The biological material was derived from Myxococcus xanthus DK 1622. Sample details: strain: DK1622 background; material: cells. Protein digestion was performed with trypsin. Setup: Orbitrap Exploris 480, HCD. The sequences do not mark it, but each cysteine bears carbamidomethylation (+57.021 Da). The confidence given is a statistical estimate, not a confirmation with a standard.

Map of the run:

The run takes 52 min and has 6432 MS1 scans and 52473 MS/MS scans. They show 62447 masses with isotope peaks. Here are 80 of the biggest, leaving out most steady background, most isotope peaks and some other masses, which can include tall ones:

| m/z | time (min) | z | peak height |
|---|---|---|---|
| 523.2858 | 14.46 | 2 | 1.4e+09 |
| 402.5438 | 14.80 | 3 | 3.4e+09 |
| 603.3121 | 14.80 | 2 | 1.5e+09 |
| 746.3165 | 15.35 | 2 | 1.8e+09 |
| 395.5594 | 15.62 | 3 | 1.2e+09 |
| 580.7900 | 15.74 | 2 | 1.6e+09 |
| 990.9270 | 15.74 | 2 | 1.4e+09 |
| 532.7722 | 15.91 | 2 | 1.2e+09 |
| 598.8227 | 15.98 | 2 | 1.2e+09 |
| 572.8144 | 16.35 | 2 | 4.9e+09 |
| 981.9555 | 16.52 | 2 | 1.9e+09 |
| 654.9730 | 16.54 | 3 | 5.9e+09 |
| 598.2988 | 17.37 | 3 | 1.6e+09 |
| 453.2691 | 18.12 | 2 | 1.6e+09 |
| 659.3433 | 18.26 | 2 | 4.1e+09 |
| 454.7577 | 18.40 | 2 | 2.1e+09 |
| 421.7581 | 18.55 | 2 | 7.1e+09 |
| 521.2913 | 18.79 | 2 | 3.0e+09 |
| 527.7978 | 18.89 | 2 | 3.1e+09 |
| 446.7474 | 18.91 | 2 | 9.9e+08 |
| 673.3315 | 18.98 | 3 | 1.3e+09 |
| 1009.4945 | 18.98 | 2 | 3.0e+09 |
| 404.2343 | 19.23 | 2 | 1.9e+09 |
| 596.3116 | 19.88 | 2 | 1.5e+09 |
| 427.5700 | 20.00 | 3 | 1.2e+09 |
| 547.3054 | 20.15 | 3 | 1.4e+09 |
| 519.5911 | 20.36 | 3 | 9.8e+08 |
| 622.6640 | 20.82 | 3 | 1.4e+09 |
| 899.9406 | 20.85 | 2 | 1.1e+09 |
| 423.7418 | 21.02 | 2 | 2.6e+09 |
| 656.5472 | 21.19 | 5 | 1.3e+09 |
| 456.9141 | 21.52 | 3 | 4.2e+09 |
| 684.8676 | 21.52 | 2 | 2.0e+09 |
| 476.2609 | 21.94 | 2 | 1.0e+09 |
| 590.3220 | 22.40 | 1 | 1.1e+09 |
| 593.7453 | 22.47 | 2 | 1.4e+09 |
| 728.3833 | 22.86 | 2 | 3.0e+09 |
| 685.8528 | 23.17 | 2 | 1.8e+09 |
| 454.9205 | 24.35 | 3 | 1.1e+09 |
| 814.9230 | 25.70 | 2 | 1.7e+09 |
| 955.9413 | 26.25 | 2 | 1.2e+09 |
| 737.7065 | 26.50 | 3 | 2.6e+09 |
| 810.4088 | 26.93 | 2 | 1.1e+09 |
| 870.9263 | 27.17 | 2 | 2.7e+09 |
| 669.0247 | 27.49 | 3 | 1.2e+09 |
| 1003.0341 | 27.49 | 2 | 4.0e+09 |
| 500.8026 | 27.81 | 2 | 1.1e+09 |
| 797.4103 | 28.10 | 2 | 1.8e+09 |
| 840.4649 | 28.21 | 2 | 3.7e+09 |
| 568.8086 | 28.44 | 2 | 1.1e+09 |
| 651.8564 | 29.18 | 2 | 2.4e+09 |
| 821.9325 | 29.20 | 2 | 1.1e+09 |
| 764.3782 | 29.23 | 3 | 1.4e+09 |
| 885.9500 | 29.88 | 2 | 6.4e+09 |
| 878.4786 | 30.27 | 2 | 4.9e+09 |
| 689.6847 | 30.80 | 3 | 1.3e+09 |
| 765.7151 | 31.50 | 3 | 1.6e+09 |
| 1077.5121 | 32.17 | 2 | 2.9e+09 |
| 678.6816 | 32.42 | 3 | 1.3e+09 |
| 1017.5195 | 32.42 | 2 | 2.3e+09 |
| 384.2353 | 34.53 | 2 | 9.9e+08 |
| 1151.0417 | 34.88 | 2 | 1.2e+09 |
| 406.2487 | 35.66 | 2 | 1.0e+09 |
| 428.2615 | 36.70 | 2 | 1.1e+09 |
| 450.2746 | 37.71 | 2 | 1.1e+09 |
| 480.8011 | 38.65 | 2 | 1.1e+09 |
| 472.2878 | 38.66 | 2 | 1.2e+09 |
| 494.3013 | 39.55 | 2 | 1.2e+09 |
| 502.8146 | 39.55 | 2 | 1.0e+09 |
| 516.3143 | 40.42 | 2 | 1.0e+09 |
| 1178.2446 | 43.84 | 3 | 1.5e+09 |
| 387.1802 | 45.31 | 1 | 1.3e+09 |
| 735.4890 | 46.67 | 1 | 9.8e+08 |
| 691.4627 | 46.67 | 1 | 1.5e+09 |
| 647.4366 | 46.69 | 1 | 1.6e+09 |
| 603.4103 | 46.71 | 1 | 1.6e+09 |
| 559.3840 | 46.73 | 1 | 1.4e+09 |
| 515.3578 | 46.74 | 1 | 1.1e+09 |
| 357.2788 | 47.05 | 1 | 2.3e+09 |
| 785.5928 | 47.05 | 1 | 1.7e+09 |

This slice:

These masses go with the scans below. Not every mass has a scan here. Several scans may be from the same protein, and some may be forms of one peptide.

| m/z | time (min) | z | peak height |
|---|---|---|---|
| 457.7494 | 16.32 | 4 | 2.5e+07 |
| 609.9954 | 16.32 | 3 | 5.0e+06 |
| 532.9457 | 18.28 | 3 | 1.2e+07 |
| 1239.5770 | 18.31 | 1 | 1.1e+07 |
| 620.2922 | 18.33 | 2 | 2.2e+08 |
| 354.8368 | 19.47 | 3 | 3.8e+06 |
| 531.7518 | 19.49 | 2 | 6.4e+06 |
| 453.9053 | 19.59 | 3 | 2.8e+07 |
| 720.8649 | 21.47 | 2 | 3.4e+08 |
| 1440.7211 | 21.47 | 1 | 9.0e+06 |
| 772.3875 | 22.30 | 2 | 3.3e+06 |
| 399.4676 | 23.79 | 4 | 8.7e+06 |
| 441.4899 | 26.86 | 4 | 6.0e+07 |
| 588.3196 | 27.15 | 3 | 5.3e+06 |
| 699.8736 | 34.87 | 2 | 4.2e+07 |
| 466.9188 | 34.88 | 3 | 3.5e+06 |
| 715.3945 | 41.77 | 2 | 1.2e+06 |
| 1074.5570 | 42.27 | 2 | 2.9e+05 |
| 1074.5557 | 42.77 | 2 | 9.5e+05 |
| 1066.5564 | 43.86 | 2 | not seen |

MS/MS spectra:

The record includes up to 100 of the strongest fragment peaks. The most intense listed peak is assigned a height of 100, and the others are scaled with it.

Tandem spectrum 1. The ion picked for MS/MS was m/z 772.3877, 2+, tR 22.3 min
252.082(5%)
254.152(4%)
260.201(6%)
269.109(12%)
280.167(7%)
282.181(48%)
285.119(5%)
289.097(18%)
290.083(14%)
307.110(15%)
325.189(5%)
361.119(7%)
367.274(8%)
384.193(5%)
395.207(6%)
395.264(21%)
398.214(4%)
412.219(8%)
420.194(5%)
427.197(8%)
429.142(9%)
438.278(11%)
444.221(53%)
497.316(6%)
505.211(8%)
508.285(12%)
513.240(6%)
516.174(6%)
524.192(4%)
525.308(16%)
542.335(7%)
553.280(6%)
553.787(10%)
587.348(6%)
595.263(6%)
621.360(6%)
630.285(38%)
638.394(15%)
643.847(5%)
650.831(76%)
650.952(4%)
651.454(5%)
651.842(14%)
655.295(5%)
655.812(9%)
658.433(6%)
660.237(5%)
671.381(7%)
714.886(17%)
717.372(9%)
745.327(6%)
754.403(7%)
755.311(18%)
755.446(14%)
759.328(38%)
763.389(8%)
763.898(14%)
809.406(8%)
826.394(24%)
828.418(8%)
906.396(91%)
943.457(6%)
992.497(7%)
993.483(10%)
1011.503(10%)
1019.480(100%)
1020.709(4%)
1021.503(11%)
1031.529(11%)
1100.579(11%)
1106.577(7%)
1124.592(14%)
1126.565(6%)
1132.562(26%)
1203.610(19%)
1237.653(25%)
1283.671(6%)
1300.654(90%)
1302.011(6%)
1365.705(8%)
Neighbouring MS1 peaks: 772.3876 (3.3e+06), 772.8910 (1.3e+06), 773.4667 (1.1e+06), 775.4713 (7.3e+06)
Fragment matches: 444.221: y4; 630.285: y6; 759.328: y7; 906.396: y8; 1019.480: y9; 1132.562: y10; 1203.610: y11; 1300.654: y12; 650.831: y12^2; 714.886: y13^2; 412.219: b4; 525.308: b5; 638.394: b6; 427.197: y4-17; 621.360: b6-17; 763.389: p-18^2; 282.181: int PAI; 395.264: int PAIL; 542.335: int PAILF; 671.381: int PAILFE
Interpretation: DKPAILFEGEPGDR - 99%
Source protein: Acetyl-coenzyme A synthetase (acsA, Q1D984)

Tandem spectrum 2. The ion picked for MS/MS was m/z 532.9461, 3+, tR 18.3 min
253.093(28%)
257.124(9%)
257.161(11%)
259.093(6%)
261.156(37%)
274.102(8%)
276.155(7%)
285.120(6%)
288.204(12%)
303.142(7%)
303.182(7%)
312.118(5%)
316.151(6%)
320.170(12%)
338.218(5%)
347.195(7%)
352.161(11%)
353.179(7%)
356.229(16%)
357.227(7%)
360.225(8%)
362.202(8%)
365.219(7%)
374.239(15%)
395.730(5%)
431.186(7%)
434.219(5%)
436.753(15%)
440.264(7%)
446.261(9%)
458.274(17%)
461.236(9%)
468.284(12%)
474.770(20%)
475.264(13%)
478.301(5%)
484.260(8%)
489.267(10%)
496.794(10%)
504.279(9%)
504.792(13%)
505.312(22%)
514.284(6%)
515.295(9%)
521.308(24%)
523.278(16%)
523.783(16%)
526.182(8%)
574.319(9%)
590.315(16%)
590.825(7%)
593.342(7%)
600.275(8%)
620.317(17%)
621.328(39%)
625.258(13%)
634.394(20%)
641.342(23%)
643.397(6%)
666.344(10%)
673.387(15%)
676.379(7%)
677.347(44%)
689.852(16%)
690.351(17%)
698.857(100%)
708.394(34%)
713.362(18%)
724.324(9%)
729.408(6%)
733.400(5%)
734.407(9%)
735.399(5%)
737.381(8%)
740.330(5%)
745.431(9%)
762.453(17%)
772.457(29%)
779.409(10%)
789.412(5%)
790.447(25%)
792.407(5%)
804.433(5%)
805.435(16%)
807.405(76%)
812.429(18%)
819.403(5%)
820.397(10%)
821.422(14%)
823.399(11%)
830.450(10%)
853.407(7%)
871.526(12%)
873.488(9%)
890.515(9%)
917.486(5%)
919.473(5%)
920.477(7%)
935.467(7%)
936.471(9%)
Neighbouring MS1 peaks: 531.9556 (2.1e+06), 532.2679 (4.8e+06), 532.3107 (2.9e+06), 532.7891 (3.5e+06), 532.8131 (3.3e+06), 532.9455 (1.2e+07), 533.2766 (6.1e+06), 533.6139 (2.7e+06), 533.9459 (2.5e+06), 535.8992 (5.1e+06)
Fragment matches: 261.156: y2; 360.225: y3; 489.267: y4; 590.315: y5; 677.347: y6; 919.473: y8; 357.227: b3; 458.274: b4; 621.328: b5; 807.405: b7; 920.477: b8; 440.264: b4-18; 593.342: a5; 779.409: a7
Interpretation: RSLTYGELSTEVNK - 99%
Source protein: Acetyl-coenzyme A synthetase (acsA, Q1D984)
Probably co-isolated: AGKVTELFAK [z=2] - 257.161: b3; 356.229: b4; 365.219: y3; 478.301: y4; 708.394: y6

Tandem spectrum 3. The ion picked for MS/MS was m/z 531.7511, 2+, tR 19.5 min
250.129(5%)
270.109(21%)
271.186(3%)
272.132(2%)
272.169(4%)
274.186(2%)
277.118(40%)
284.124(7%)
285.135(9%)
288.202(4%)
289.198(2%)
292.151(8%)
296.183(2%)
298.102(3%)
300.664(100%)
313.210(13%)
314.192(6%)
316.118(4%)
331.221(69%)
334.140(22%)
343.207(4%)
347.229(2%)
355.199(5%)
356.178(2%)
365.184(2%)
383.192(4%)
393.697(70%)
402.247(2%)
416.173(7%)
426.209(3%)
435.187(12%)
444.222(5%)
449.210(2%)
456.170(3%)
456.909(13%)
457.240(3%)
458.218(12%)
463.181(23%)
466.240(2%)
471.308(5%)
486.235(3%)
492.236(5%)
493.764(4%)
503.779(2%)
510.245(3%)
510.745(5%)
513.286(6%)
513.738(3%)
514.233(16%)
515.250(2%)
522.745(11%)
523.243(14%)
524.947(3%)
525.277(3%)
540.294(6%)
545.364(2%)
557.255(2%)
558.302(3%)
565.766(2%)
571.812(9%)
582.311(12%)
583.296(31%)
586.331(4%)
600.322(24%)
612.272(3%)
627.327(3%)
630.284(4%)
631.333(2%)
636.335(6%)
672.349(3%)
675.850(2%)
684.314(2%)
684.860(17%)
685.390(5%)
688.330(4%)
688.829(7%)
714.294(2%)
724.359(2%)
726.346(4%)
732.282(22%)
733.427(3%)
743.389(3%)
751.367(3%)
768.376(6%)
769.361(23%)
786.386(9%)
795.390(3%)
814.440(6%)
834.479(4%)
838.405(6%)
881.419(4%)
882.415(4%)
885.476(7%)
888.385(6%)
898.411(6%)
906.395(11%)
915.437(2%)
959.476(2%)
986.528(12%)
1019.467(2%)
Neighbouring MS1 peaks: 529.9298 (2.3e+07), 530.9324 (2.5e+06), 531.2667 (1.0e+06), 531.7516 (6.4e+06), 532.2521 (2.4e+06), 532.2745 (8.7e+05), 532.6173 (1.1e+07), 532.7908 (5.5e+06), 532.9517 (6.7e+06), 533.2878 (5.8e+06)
Fragment matches: 331.221: y2; 600.322: y5; 300.664: y5^2; 365.184: y6^2; 786.386: y7; 393.697: y7^2; 915.437: y8; 458.218: y8^2; 277.118: b2; 334.140: b3; 463.181: b4; 732.282: b7; 888.385: b8; 313.210: y2-18; 314.192: y2-17; 582.311: y5-18; 583.296: y5-17; 292.151: y5-17^2; 356.178: y6-18^2; 768.376: y7-18; 769.361: y7-17; 449.210: y8-18^2; 435.187: a4; 522.745: p-18^2; 523.243: p-17^2; 270.109: int PGD; 284.124: int GEP; 426.209: int PGDR
Interpretation: FEGEPGDRR - 99%
Source protein: Acetyl-coenzyme A synthetase (acsA, Q1D984)

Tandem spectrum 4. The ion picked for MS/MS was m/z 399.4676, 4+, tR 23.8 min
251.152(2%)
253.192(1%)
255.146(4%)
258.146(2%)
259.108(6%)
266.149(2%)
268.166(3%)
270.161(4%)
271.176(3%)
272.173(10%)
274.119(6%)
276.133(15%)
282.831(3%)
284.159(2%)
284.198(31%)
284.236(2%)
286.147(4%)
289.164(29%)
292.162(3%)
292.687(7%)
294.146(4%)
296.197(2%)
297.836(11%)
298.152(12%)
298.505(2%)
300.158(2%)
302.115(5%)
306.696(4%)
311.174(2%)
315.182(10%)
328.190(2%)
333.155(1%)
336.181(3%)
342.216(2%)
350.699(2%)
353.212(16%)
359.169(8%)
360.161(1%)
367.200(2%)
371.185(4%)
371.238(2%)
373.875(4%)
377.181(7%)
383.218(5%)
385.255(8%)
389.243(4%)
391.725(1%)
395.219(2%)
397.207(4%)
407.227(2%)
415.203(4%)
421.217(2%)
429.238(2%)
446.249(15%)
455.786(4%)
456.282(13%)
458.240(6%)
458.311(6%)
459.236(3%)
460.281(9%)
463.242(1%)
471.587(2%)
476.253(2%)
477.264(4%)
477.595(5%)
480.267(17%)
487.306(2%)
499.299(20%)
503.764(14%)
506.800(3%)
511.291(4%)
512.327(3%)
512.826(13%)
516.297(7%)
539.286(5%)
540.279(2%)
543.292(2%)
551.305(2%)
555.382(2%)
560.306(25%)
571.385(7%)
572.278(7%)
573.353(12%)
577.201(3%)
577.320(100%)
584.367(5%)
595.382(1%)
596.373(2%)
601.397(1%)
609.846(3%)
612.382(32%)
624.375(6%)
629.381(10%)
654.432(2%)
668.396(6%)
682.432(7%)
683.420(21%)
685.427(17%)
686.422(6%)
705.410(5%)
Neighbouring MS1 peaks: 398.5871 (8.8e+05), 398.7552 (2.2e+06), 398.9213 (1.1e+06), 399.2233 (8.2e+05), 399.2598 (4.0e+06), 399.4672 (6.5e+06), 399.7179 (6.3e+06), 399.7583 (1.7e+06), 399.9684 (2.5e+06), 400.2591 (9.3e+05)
Fragment matches: 383.218: y3; 480.267: y4; 577.320: y5; 289.164: y5^2; 705.410: y6; 353.212: y6^2; 446.249: y7^2; 297.836: y7^3; 503.764: y8^2; 336.181: y8^3; 560.306: y9^2; 373.875: y9^3; 609.846: y10^2; 276.133: b2; 377.181: b3; 476.253: b4; 463.242: y4-17; 551.305: y9-18^2; 259.108: b2-17; 359.169: b3-18; 360.161: b3-17; 458.240: b4-18; 274.119: int DW-28; 302.115: int DW; 315.182: int WK; 543.292: int LDWK
Interpretation: FQTVLDWKPPHAR - 99%
Source protein: Acetyl-coenzyme A synthetase (acsA, Q1D984)

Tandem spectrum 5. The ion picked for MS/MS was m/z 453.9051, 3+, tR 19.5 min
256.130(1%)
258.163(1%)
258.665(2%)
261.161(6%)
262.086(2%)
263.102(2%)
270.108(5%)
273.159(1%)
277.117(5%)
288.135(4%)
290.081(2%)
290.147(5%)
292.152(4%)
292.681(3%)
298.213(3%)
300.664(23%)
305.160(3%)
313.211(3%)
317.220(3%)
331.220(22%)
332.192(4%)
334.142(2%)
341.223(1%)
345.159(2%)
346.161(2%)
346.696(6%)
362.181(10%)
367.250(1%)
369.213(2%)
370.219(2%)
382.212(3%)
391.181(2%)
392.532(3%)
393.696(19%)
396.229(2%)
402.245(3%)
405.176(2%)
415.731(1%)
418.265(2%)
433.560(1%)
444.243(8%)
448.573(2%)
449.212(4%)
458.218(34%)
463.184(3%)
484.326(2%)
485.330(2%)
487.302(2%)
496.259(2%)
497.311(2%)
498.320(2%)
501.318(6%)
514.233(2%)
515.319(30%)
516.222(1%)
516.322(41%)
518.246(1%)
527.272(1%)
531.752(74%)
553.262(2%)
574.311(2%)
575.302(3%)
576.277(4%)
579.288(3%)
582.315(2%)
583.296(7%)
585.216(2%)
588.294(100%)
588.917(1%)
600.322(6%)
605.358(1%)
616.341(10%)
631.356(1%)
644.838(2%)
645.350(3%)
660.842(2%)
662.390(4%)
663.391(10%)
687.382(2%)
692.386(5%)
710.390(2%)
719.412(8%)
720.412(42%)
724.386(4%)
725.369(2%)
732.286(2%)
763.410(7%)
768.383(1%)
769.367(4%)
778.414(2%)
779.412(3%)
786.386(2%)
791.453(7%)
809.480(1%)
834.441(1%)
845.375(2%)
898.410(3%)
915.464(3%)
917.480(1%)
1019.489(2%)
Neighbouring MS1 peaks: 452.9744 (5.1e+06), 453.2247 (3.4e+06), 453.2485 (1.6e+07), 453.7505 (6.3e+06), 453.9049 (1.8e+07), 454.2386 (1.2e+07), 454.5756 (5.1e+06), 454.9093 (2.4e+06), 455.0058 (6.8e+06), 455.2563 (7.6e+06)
Relative to scan 3, the neutral mass is about 297.21 Da heavier. Shared peaks include scan 3's y2, y5, y5^2, y7, y7^2 and y8^2.
Fragment matches: 331.220: y2; 600.322: y5; 300.664: y5^2; 786.386: y7; 393.696: y7^2; 458.218: y8^2; 531.752: y9^2; 588.294: y10^2; 392.532: y10^3; 644.838: y11^2; 298.213: b3; 313.211: y2-18; 582.315: y5-18; 583.296: y5-17; 292.152: y5-17^2; 768.383: y7-18; 769.367: y7-17; 898.410: y8-17; 449.212: y8-18^2; 579.288: y10-18^2; 261.161: int LF; 270.108: int PGD; 277.117: int FE; 334.142: int FEG; 463.184: int FEGE
Interpretation: AILFEGEPGDRR - 99%
Source protein: Acetyl-coenzyme A synthetase (acsA, Q1D984)

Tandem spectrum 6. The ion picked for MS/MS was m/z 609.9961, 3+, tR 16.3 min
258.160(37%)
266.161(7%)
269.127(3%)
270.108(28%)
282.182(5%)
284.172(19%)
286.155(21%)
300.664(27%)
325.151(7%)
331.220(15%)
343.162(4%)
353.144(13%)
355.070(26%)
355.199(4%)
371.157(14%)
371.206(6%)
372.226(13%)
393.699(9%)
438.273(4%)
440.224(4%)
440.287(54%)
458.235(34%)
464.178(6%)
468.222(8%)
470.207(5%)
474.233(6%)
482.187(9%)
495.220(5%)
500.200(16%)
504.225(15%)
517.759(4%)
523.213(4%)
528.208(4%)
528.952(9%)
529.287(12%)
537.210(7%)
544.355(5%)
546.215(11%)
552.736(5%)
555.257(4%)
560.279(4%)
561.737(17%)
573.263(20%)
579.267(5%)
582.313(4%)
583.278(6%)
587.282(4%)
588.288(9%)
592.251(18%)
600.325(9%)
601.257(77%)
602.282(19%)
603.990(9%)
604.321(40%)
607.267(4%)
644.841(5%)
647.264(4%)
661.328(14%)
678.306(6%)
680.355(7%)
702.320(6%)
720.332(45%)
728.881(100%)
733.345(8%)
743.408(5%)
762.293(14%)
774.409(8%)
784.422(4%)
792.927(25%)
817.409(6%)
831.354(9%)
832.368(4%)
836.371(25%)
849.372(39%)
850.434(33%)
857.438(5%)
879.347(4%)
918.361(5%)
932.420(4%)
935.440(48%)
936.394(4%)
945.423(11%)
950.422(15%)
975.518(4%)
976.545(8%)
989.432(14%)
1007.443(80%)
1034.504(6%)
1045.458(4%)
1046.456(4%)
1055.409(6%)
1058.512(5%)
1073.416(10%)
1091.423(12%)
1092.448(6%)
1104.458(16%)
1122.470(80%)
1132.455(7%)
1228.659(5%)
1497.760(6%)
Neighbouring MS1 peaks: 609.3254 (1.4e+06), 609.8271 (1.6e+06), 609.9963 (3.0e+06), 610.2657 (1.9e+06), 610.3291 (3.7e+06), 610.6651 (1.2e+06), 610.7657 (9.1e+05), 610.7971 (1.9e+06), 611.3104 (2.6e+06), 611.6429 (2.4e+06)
Compared with scan 5, the neutral mass is about 468.27 Da heavier. Recurring here: scan 5's y2, y5, y5^2, y7^2, y10^2 and y11^2.
Fragment matches: 331.220: y2; 600.325: y5; 300.664: y5^2; 393.699: y7^2; 588.288: y10^2; 644.841: y11^2; 680.355: y12^2; 728.881: y13^2; 792.927: y14^2; 528.952: y14^3; 850.434: y15^2; 372.226: b3; 1228.659: b11; 1497.760: b14; 582.313: y5-18; 1045.458: y9-17; 784.422: y14-17^2; 355.199: b3-17; 603.990: p-18^3; 604.321: p-17^3; 270.108: int PGD; 282.182: int PAI; 529.287: y14^3 M+1; 1046.456: y9-17 M+1
Interpretation: KDKPAILFEGEPGDRR - 99%
Source protein: Acetyl-coenzyme A synthetase (acsA, Q1D984)

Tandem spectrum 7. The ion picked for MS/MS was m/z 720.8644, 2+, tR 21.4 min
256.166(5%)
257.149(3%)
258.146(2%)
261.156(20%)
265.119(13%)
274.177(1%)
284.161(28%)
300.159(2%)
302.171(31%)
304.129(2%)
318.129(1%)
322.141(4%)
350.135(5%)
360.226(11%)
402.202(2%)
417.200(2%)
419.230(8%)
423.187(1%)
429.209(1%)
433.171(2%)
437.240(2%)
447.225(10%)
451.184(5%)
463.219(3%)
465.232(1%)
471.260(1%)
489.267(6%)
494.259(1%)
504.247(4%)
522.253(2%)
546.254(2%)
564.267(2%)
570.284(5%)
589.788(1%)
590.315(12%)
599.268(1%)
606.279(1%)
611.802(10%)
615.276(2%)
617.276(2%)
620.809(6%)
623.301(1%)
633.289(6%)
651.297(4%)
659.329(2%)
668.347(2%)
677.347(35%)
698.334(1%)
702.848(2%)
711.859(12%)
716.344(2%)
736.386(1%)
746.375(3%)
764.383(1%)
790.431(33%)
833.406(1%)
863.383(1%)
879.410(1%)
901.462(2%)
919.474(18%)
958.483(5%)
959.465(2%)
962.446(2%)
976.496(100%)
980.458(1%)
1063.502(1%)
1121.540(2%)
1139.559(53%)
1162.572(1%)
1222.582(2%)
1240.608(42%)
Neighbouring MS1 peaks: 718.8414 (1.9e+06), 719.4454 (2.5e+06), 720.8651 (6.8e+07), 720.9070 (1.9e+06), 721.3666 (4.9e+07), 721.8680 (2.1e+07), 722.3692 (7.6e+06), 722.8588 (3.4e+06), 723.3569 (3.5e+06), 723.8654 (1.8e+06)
Relative to scan 2, this peptide measures about 156.10 Da lighter. Recurring here: that scan's y2, y3, y4, y5, y6 and y8. Shifted by that mass: scan 2's b4 to 302.171 (b3 here), b5 to 465.232 (b4 here), b7 to 651.297 (b6 here), b8 to 764.383 (b7 here).
Fragment matches: 261.156: y2; 360.226: y3; 489.267: y4; 590.315: y5; 677.347: y6; 790.431: y7; 919.474: y8; 976.496: y9; 1139.559: y10; 570.284: y10^2; 1240.608: y11; 620.809: y11^2; 302.171: b3; 465.232: b4; 522.253: b5; 651.297: b6; 764.383: b7; 471.260: y4-18; 901.462: y8-18; 958.483: y9-18; 959.465: y9-17; 1121.540: y10-18; 611.802: y11-18^2; 668.347: y12-18^2; 284.161: b3-18; 447.225: b4-18; 504.247: b5-18; 633.289: b6-18; 746.375: b7-18; 833.406: b8-18; 1063.502: b10-18; 1162.572: b11-18; 274.177: a3; 437.240: a4; 494.259: a5; 623.301: a6; 736.386: a7; 711.859: p-18^2; 265.119: int TY; 304.129: int TYG-18; 318.129: int STE; 322.141: int TYG; 350.135: int YGE; 417.200: int STEV; 451.184: int TYGE; 463.219: int YGEL
Interpretation: SLTYGELSTEVNK - 99%
Source protein: Acetyl-coenzyme A synthetase (acsA, Q1D984)

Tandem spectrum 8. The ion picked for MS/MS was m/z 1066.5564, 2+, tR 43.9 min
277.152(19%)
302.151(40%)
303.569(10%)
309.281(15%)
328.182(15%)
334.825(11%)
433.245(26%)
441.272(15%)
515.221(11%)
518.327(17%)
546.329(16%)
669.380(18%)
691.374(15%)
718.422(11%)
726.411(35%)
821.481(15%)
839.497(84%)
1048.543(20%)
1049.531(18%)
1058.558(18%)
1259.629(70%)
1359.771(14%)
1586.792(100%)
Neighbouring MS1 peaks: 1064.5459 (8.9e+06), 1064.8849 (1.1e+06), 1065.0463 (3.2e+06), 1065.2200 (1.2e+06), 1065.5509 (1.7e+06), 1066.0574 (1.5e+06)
Fragment matches: 1259.629: y12; 1586.792: y15; 433.245: b4; 546.329: b5; 302.151: int VAM
Interpretation: VGIYLPMVPEAAVAMLACAR - 60%
Source protein: Acetyl-coenzyme A synthetase (acsA, Q1D984), if the peptide is right

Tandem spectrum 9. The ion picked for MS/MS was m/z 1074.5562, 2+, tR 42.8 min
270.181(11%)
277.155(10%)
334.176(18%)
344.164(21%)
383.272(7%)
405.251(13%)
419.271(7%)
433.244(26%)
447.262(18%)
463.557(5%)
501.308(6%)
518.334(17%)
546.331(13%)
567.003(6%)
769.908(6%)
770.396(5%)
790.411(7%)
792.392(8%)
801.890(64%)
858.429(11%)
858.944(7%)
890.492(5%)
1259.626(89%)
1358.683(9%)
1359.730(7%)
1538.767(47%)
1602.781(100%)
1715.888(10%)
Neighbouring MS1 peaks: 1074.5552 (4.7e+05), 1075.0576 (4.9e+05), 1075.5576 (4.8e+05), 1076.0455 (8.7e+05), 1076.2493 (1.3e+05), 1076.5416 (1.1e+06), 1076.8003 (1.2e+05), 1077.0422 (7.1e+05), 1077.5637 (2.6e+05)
Fragment matches: 792.392: y7; 1259.626: y12; 1358.683: y13; 1602.781: y15; 801.890: y15^2; 1715.888: y16; 858.429: y16^2; 270.181: b3; 433.244: b4; 546.331: b5; 790.411: b7; 405.251: a4; 518.334: a5; 277.155: int IY; 334.176: int GIY; 344.164: int PM(ox)V; 447.262: int GIYL
Interpretation: VGIYLPM(ox)VPEAAVAMLACAR - 90%
Source protein: Acetyl-coenzyme A synthetase (acsA, Q1D984)

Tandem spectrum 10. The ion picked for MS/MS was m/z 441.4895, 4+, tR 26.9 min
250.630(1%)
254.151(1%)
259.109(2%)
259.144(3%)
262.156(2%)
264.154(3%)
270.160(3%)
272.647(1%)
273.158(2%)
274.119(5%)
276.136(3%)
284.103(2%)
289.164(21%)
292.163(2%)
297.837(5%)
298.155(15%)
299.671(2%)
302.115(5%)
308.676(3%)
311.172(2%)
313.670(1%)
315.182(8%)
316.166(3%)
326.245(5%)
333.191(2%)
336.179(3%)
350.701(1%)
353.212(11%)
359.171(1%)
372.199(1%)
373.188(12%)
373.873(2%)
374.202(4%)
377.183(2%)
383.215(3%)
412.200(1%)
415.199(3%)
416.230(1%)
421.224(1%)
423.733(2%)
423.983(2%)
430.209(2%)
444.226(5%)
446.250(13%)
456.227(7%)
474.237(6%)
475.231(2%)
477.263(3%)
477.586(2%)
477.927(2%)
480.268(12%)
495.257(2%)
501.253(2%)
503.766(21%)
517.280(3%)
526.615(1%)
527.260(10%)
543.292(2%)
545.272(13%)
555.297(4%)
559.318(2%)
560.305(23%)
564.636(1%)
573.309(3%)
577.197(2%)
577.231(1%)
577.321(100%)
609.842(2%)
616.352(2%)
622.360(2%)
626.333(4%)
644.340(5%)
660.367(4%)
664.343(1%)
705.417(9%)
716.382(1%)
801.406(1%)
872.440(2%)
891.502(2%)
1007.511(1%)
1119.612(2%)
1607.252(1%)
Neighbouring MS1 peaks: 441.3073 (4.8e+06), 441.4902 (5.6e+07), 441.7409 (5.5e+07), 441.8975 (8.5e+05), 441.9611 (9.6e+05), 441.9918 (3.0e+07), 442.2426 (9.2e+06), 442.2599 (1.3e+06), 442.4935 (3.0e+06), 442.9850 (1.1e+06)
Relative to scan 4, this peptide measures about 168.09 Da heavier. The peaks in common include that scan's y6^2, y7^2, y7^3, y8^2, y8^3, y9^2, y9^3 and y10^2. Moved by the same mass: that scan's b2 to 444.226 (b4 here), b3 to 545.272 (b5 here), b4 to 644.340 (b6 here).
Fragment matches: 383.215: y3; 480.268: y4; 577.321: y5; 289.164: y5^2; 705.417: y6; 353.212: y6^2; 891.502: y7; 446.250: y7^2; 297.837: y7^3; 503.766: y8^2; 336.179: y8^3; 1119.612: y9; 560.305: y9^2; 373.873: y9^3; 609.842: y10^2; 660.367: y11^2; 564.636: y14^3; 423.733: y14^4; 316.166: b3; 444.226: b4; 545.272: b5; 644.340: b6; 495.257: y8-17^2; 298.155: b3-18; 527.260: b5-18; 626.333: b6-18; 416.230: a4; 517.280: a5; 274.119: int DW-28; 276.136: int FQ; 302.115: int DW; 315.182: int WK; 359.171: int FQT-18; 373.188: int PFQ; 377.183: int FQT; 415.199: int LDW; 430.209: int DWK; 474.237: int PFQT; 543.292: int LDWK; 423.983: y14^4 M+1
Interpretation: APFQTVLDWKPPHAR - 99%
Source protein: Acetyl-coenzyme A synthetase (acsA, Q1D984)

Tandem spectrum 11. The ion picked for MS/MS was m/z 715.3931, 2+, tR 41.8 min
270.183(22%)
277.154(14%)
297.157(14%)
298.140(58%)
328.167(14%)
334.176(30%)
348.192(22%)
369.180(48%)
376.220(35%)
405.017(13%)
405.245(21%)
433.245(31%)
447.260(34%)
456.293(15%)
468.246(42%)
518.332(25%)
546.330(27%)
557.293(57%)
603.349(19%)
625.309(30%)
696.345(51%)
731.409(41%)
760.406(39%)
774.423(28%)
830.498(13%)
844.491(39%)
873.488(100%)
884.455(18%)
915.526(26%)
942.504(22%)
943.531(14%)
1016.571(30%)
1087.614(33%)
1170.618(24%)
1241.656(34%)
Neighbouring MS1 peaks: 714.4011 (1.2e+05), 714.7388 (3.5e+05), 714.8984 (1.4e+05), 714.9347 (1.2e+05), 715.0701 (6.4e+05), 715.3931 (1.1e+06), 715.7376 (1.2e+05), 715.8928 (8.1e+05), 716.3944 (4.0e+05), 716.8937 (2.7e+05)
Against scan 9, the neutral mass is about 718.33 Da lighter. The peaks in common include scan 9's b3, b4 and b5. Shifted by that mass: scan 9's y15 to 884.455 (y9 here).
Fragment matches: 557.293: y6; 884.455: y9; 270.183: b3; 433.245: b4; 546.330: b5; 774.423: b7; 873.488: b8; 1170.618: b11; 1241.656: b12; 518.332: a5; 298.140: int PEA; 328.167: int PMV; 334.176: int GIY; 369.180: int PEAA; 447.260: int GIYL; 468.246: int PEAAV
Interpretation: VGIYLPMVPEAAVA - 99%
Source protein: Acetyl-coenzyme A synthetase (acsA, Q1D984)

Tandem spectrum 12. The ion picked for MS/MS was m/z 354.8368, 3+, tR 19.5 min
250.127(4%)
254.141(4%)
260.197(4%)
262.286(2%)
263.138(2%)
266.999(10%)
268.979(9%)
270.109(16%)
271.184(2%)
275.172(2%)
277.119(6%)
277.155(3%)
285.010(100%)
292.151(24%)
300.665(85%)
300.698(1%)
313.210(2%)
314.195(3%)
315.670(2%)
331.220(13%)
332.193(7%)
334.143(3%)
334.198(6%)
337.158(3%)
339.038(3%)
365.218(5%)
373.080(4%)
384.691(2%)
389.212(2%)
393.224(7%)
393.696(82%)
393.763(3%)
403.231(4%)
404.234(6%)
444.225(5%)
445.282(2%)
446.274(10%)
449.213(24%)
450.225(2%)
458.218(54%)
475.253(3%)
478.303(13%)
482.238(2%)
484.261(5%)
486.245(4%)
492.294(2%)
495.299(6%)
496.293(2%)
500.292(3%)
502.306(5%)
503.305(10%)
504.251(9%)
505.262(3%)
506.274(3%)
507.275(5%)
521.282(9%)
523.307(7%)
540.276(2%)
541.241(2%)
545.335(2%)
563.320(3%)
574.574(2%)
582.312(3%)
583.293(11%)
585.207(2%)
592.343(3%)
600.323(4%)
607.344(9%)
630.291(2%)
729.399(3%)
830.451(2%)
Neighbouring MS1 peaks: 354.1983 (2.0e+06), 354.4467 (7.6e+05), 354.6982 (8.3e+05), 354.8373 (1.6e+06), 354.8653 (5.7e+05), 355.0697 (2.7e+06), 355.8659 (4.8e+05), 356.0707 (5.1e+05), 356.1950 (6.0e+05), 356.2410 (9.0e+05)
Same neutral mass as scan 3, in a different charge state and at about the same time. Recurring here: that scan's b2, b3, y2, y5, y5^2, y7^2 and y8^2.
Fragment matches: 331.220: y2; 600.323: y5; 300.665: y5^2; 393.696: y7^2; 458.218: y8^2; 277.119: b2; 334.143: b3; 313.210: y2-18; 314.195: y2-17; 486.245: y4-17; 582.312: y5-18; 583.293: y5-17; 292.151: y5-17^2; 384.691: y7-18^2; 449.213: y8-18^2; 270.109: int PGD
Interpretation: FEGEPGDRR - 99%
Source protein: Acetyl-coenzyme A synthetase (acsA, Q1D984)

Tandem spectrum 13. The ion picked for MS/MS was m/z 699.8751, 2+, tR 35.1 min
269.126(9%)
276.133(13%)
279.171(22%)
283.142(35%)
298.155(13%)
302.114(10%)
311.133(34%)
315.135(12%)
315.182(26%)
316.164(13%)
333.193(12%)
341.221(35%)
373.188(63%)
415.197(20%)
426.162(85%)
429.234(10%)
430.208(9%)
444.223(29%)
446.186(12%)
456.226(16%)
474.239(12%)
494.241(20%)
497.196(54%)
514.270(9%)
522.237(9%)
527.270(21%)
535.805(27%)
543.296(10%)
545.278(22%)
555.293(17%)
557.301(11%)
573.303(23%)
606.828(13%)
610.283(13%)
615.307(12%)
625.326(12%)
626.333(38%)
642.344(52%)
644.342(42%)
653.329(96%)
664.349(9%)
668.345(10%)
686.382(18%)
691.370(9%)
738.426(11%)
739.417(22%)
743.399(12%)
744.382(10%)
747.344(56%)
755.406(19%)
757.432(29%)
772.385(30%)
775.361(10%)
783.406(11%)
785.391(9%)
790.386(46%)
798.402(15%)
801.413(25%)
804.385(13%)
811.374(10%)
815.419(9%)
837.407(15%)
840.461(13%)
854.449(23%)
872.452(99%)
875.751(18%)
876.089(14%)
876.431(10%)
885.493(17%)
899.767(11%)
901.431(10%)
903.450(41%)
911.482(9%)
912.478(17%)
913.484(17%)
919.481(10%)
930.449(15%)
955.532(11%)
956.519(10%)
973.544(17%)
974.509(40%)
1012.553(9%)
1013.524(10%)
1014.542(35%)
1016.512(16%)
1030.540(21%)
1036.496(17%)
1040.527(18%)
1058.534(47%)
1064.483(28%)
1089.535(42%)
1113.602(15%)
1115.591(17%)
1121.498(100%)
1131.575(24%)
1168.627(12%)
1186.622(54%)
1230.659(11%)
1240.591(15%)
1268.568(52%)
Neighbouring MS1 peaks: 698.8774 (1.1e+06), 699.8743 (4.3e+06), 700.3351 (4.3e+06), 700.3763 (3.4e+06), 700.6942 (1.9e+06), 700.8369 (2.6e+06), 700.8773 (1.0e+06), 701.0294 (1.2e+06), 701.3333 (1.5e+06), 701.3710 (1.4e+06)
Relative to scan 10, the neutral mass is about 364.19 Da lighter. The peaks in common include scan 10's b3, b4, b5 and b6. Moved by the same mass: that scan's y6 to 341.221 (y3 here), y9 to 755.406 (y6 here).
Fragment matches: 341.221: y3; 755.406: y6; 955.532: y8; 1230.659: y10; 664.349: y11^2; 316.164: b3; 444.223: b4; 545.278: b5; 644.342: b6; 757.432: b7; 872.452: b8; 1058.534: b9; 1186.622: b10; 642.344: b11^2; 606.828: y10-18^2; 298.155: b3-18; 527.270: b5-18; 626.333: b6-18; 739.417: b7-18; 854.449: b8-18; 1040.527: b9-18; 1168.627: b10-18; 1030.540: a9; 691.370: p-17^2; 373.188: int PFQ; 415.197: int LDW; 429.234: int TVLD; 430.208: int DWK; 474.239: int PFQT; 514.270: int VLDW; 543.296: int LDWK; 573.303: int PFQTV
Interpretation: APFQTVLDWKPP - 99%
Source protein: Acetyl-coenzyme A synthetase (acsA, Q1D984)

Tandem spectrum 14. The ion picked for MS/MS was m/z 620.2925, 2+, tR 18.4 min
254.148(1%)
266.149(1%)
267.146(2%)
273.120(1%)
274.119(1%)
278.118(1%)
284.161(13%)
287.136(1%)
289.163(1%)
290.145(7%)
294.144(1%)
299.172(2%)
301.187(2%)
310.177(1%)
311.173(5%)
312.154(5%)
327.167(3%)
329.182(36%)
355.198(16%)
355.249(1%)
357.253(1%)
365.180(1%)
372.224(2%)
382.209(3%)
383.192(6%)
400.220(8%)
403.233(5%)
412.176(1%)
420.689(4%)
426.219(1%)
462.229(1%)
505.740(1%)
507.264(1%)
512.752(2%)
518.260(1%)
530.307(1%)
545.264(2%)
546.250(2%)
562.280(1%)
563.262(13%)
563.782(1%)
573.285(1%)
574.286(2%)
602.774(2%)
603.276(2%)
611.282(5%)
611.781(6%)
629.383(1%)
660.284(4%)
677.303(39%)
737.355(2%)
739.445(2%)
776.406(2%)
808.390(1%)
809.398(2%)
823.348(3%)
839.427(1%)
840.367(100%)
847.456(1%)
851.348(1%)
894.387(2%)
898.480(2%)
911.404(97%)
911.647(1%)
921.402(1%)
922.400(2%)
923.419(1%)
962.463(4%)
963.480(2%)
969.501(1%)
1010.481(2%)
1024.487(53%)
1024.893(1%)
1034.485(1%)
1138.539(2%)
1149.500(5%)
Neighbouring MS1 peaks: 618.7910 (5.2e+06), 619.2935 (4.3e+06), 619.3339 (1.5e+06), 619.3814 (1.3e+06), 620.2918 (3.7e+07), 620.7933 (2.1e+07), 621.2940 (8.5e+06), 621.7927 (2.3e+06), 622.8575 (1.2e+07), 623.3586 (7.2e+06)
Fragment matches: 290.145: y2; 403.233: y3; 563.262: y4; 677.303: y5; 840.367: y6; 420.689: y6^2; 911.404: y7; 1024.487: y8; 512.752: y8^2; 1138.539: y9; 329.182: b3; 400.220: b4; 273.120: y2-17; 660.284: y5-17; 823.348: y6-17; 412.176: y6-17^2; 894.387: y7-17; 311.173: b3-18; 312.154: b3-17; 382.209: b4-18; 383.192: b4-17; 546.250: b5-17; 301.187: a3; 372.224: a4; 611.282: p-18^2; 611.781: p-17^2; 299.172: int NLA
Interpretation: TNLAYNCLDR - 99%
Source protein: Acetyl-coenzyme A synthetase (acsA, Q1D984)

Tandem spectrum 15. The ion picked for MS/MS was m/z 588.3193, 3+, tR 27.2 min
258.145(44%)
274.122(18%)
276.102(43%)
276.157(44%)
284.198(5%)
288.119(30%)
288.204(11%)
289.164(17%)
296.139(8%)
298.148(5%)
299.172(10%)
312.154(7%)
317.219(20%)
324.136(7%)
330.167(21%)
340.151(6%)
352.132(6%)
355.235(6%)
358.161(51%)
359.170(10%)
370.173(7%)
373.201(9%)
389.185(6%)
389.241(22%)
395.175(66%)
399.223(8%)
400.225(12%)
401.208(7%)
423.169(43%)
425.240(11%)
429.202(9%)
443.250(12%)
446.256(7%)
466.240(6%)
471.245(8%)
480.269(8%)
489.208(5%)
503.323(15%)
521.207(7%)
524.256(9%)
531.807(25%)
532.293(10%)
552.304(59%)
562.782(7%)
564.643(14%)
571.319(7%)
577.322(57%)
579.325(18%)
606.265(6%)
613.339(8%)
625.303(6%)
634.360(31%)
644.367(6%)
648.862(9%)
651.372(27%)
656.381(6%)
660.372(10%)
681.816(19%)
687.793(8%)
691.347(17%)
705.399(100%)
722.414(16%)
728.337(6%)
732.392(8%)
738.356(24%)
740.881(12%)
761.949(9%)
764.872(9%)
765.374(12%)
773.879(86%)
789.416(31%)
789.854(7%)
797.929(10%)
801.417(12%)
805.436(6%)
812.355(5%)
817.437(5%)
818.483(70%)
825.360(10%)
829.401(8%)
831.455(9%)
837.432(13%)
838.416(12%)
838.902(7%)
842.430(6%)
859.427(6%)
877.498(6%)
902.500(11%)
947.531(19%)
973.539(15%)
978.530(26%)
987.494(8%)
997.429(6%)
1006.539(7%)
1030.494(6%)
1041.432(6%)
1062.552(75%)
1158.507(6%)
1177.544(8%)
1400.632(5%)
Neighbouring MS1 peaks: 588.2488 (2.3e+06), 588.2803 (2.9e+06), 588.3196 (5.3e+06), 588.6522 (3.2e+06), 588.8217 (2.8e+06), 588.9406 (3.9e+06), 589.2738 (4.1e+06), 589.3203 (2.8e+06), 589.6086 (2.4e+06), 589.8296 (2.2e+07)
The same neutral mass as scan 10, at another charge and at about the same time. Recurring here: that scan's y4, y5, y5^2, y7^2, y11^2 and y14^3.
Fragment matches: 480.269: y4; 577.322: y5; 289.164: y5^2; 446.256: y7^2; 660.372: y11^2; 797.929: y13^2; 564.643: y14^3; 789.416: y13-17^2
Interpretation: APFQTVLDWKPPHAR - 90%
Source protein: Acetyl-coenzyme A synthetase (acsA, Q1D984)

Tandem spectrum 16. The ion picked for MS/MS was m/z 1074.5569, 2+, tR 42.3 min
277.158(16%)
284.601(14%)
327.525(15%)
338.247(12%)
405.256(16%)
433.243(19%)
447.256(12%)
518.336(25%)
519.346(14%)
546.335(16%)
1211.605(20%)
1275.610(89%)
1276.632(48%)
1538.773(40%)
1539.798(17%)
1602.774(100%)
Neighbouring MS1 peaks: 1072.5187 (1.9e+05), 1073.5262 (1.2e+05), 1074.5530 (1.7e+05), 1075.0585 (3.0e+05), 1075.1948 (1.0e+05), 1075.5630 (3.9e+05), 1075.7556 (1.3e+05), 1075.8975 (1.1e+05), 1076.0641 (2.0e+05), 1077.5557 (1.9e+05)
The same precursor as scan 9. A modification may sit on another residue here, which would move the fragments between the two sites. Recurring here: scan 9's b4, b5 and y15.
Fragment matches: 1275.610: y12; 1602.774: y15; 433.243: b4; 546.335: b5; 1538.773: y15-64; 518.336: a5
Interpretation: VGIYLPMVPEAAVAM(ox)LACAR - 60%
Source protein: Acetyl-coenzyme A synthetase (acsA, Q1D984), if the peptide is right

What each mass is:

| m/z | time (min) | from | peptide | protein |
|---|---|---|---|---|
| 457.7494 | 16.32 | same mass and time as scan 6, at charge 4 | KDKPAILFEGEPGDRR | acsA |
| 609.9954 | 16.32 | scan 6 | KDKPAILFEGEPGDRR | acsA |
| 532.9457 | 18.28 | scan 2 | RSLTYGELSTEVNK | acsA |
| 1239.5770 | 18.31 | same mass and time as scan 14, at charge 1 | TNLAYNCLDR | acsA |
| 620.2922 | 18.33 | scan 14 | TNLAYNCLDR | acsA |
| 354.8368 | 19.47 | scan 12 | FEGEPGDRR | acsA |
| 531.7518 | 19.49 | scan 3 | FEGEPGDRR | acsA |
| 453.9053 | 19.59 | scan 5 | AILFEGEPGDRR | acsA |
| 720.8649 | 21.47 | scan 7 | SLTYGELSTEVNK | acsA |
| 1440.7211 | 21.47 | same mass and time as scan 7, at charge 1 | SLTYGELSTEVNK | acsA |
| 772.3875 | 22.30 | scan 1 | DKPAILFEGEPGDR | acsA |
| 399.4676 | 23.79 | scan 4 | FQTVLDWKPPHAR | acsA |
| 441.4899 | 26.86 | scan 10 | APFQTVLDWKPPHAR | acsA |
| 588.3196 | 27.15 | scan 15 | APFQTVLDWKPPHAR | acsA |
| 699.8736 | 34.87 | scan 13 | APFQTVLDWKPP | acsA |
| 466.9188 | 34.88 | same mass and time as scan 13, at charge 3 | APFQTVLDWKPP | acsA |
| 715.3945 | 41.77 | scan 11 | VGIYLPMVPEAAVA | acsA |
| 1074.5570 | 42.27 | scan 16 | VGIYLPMVPEAAVAM(ox)LACAR (uncertain) | acsA, if the peptide is right |
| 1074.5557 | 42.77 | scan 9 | VGIYLPM(ox)VPEAAVAMLACAR | acsA |
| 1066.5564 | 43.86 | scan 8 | VGIYLPMVPEAAVAMLACAR (uncertain) | acsA, if the peptide is right |

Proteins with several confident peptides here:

- Scans 1, 2, 3, 4, 5, 6, 7, 9, 10, 11, 12, 13, 14 and 15: 12 peptides of Acetyl-coenzyme A synthetase (acsA, Q1D984). These scans cover residues 70-84, 91-100, 106-134 and 150-169 of its 658 residues. Scans 8 and 16 may belong here too.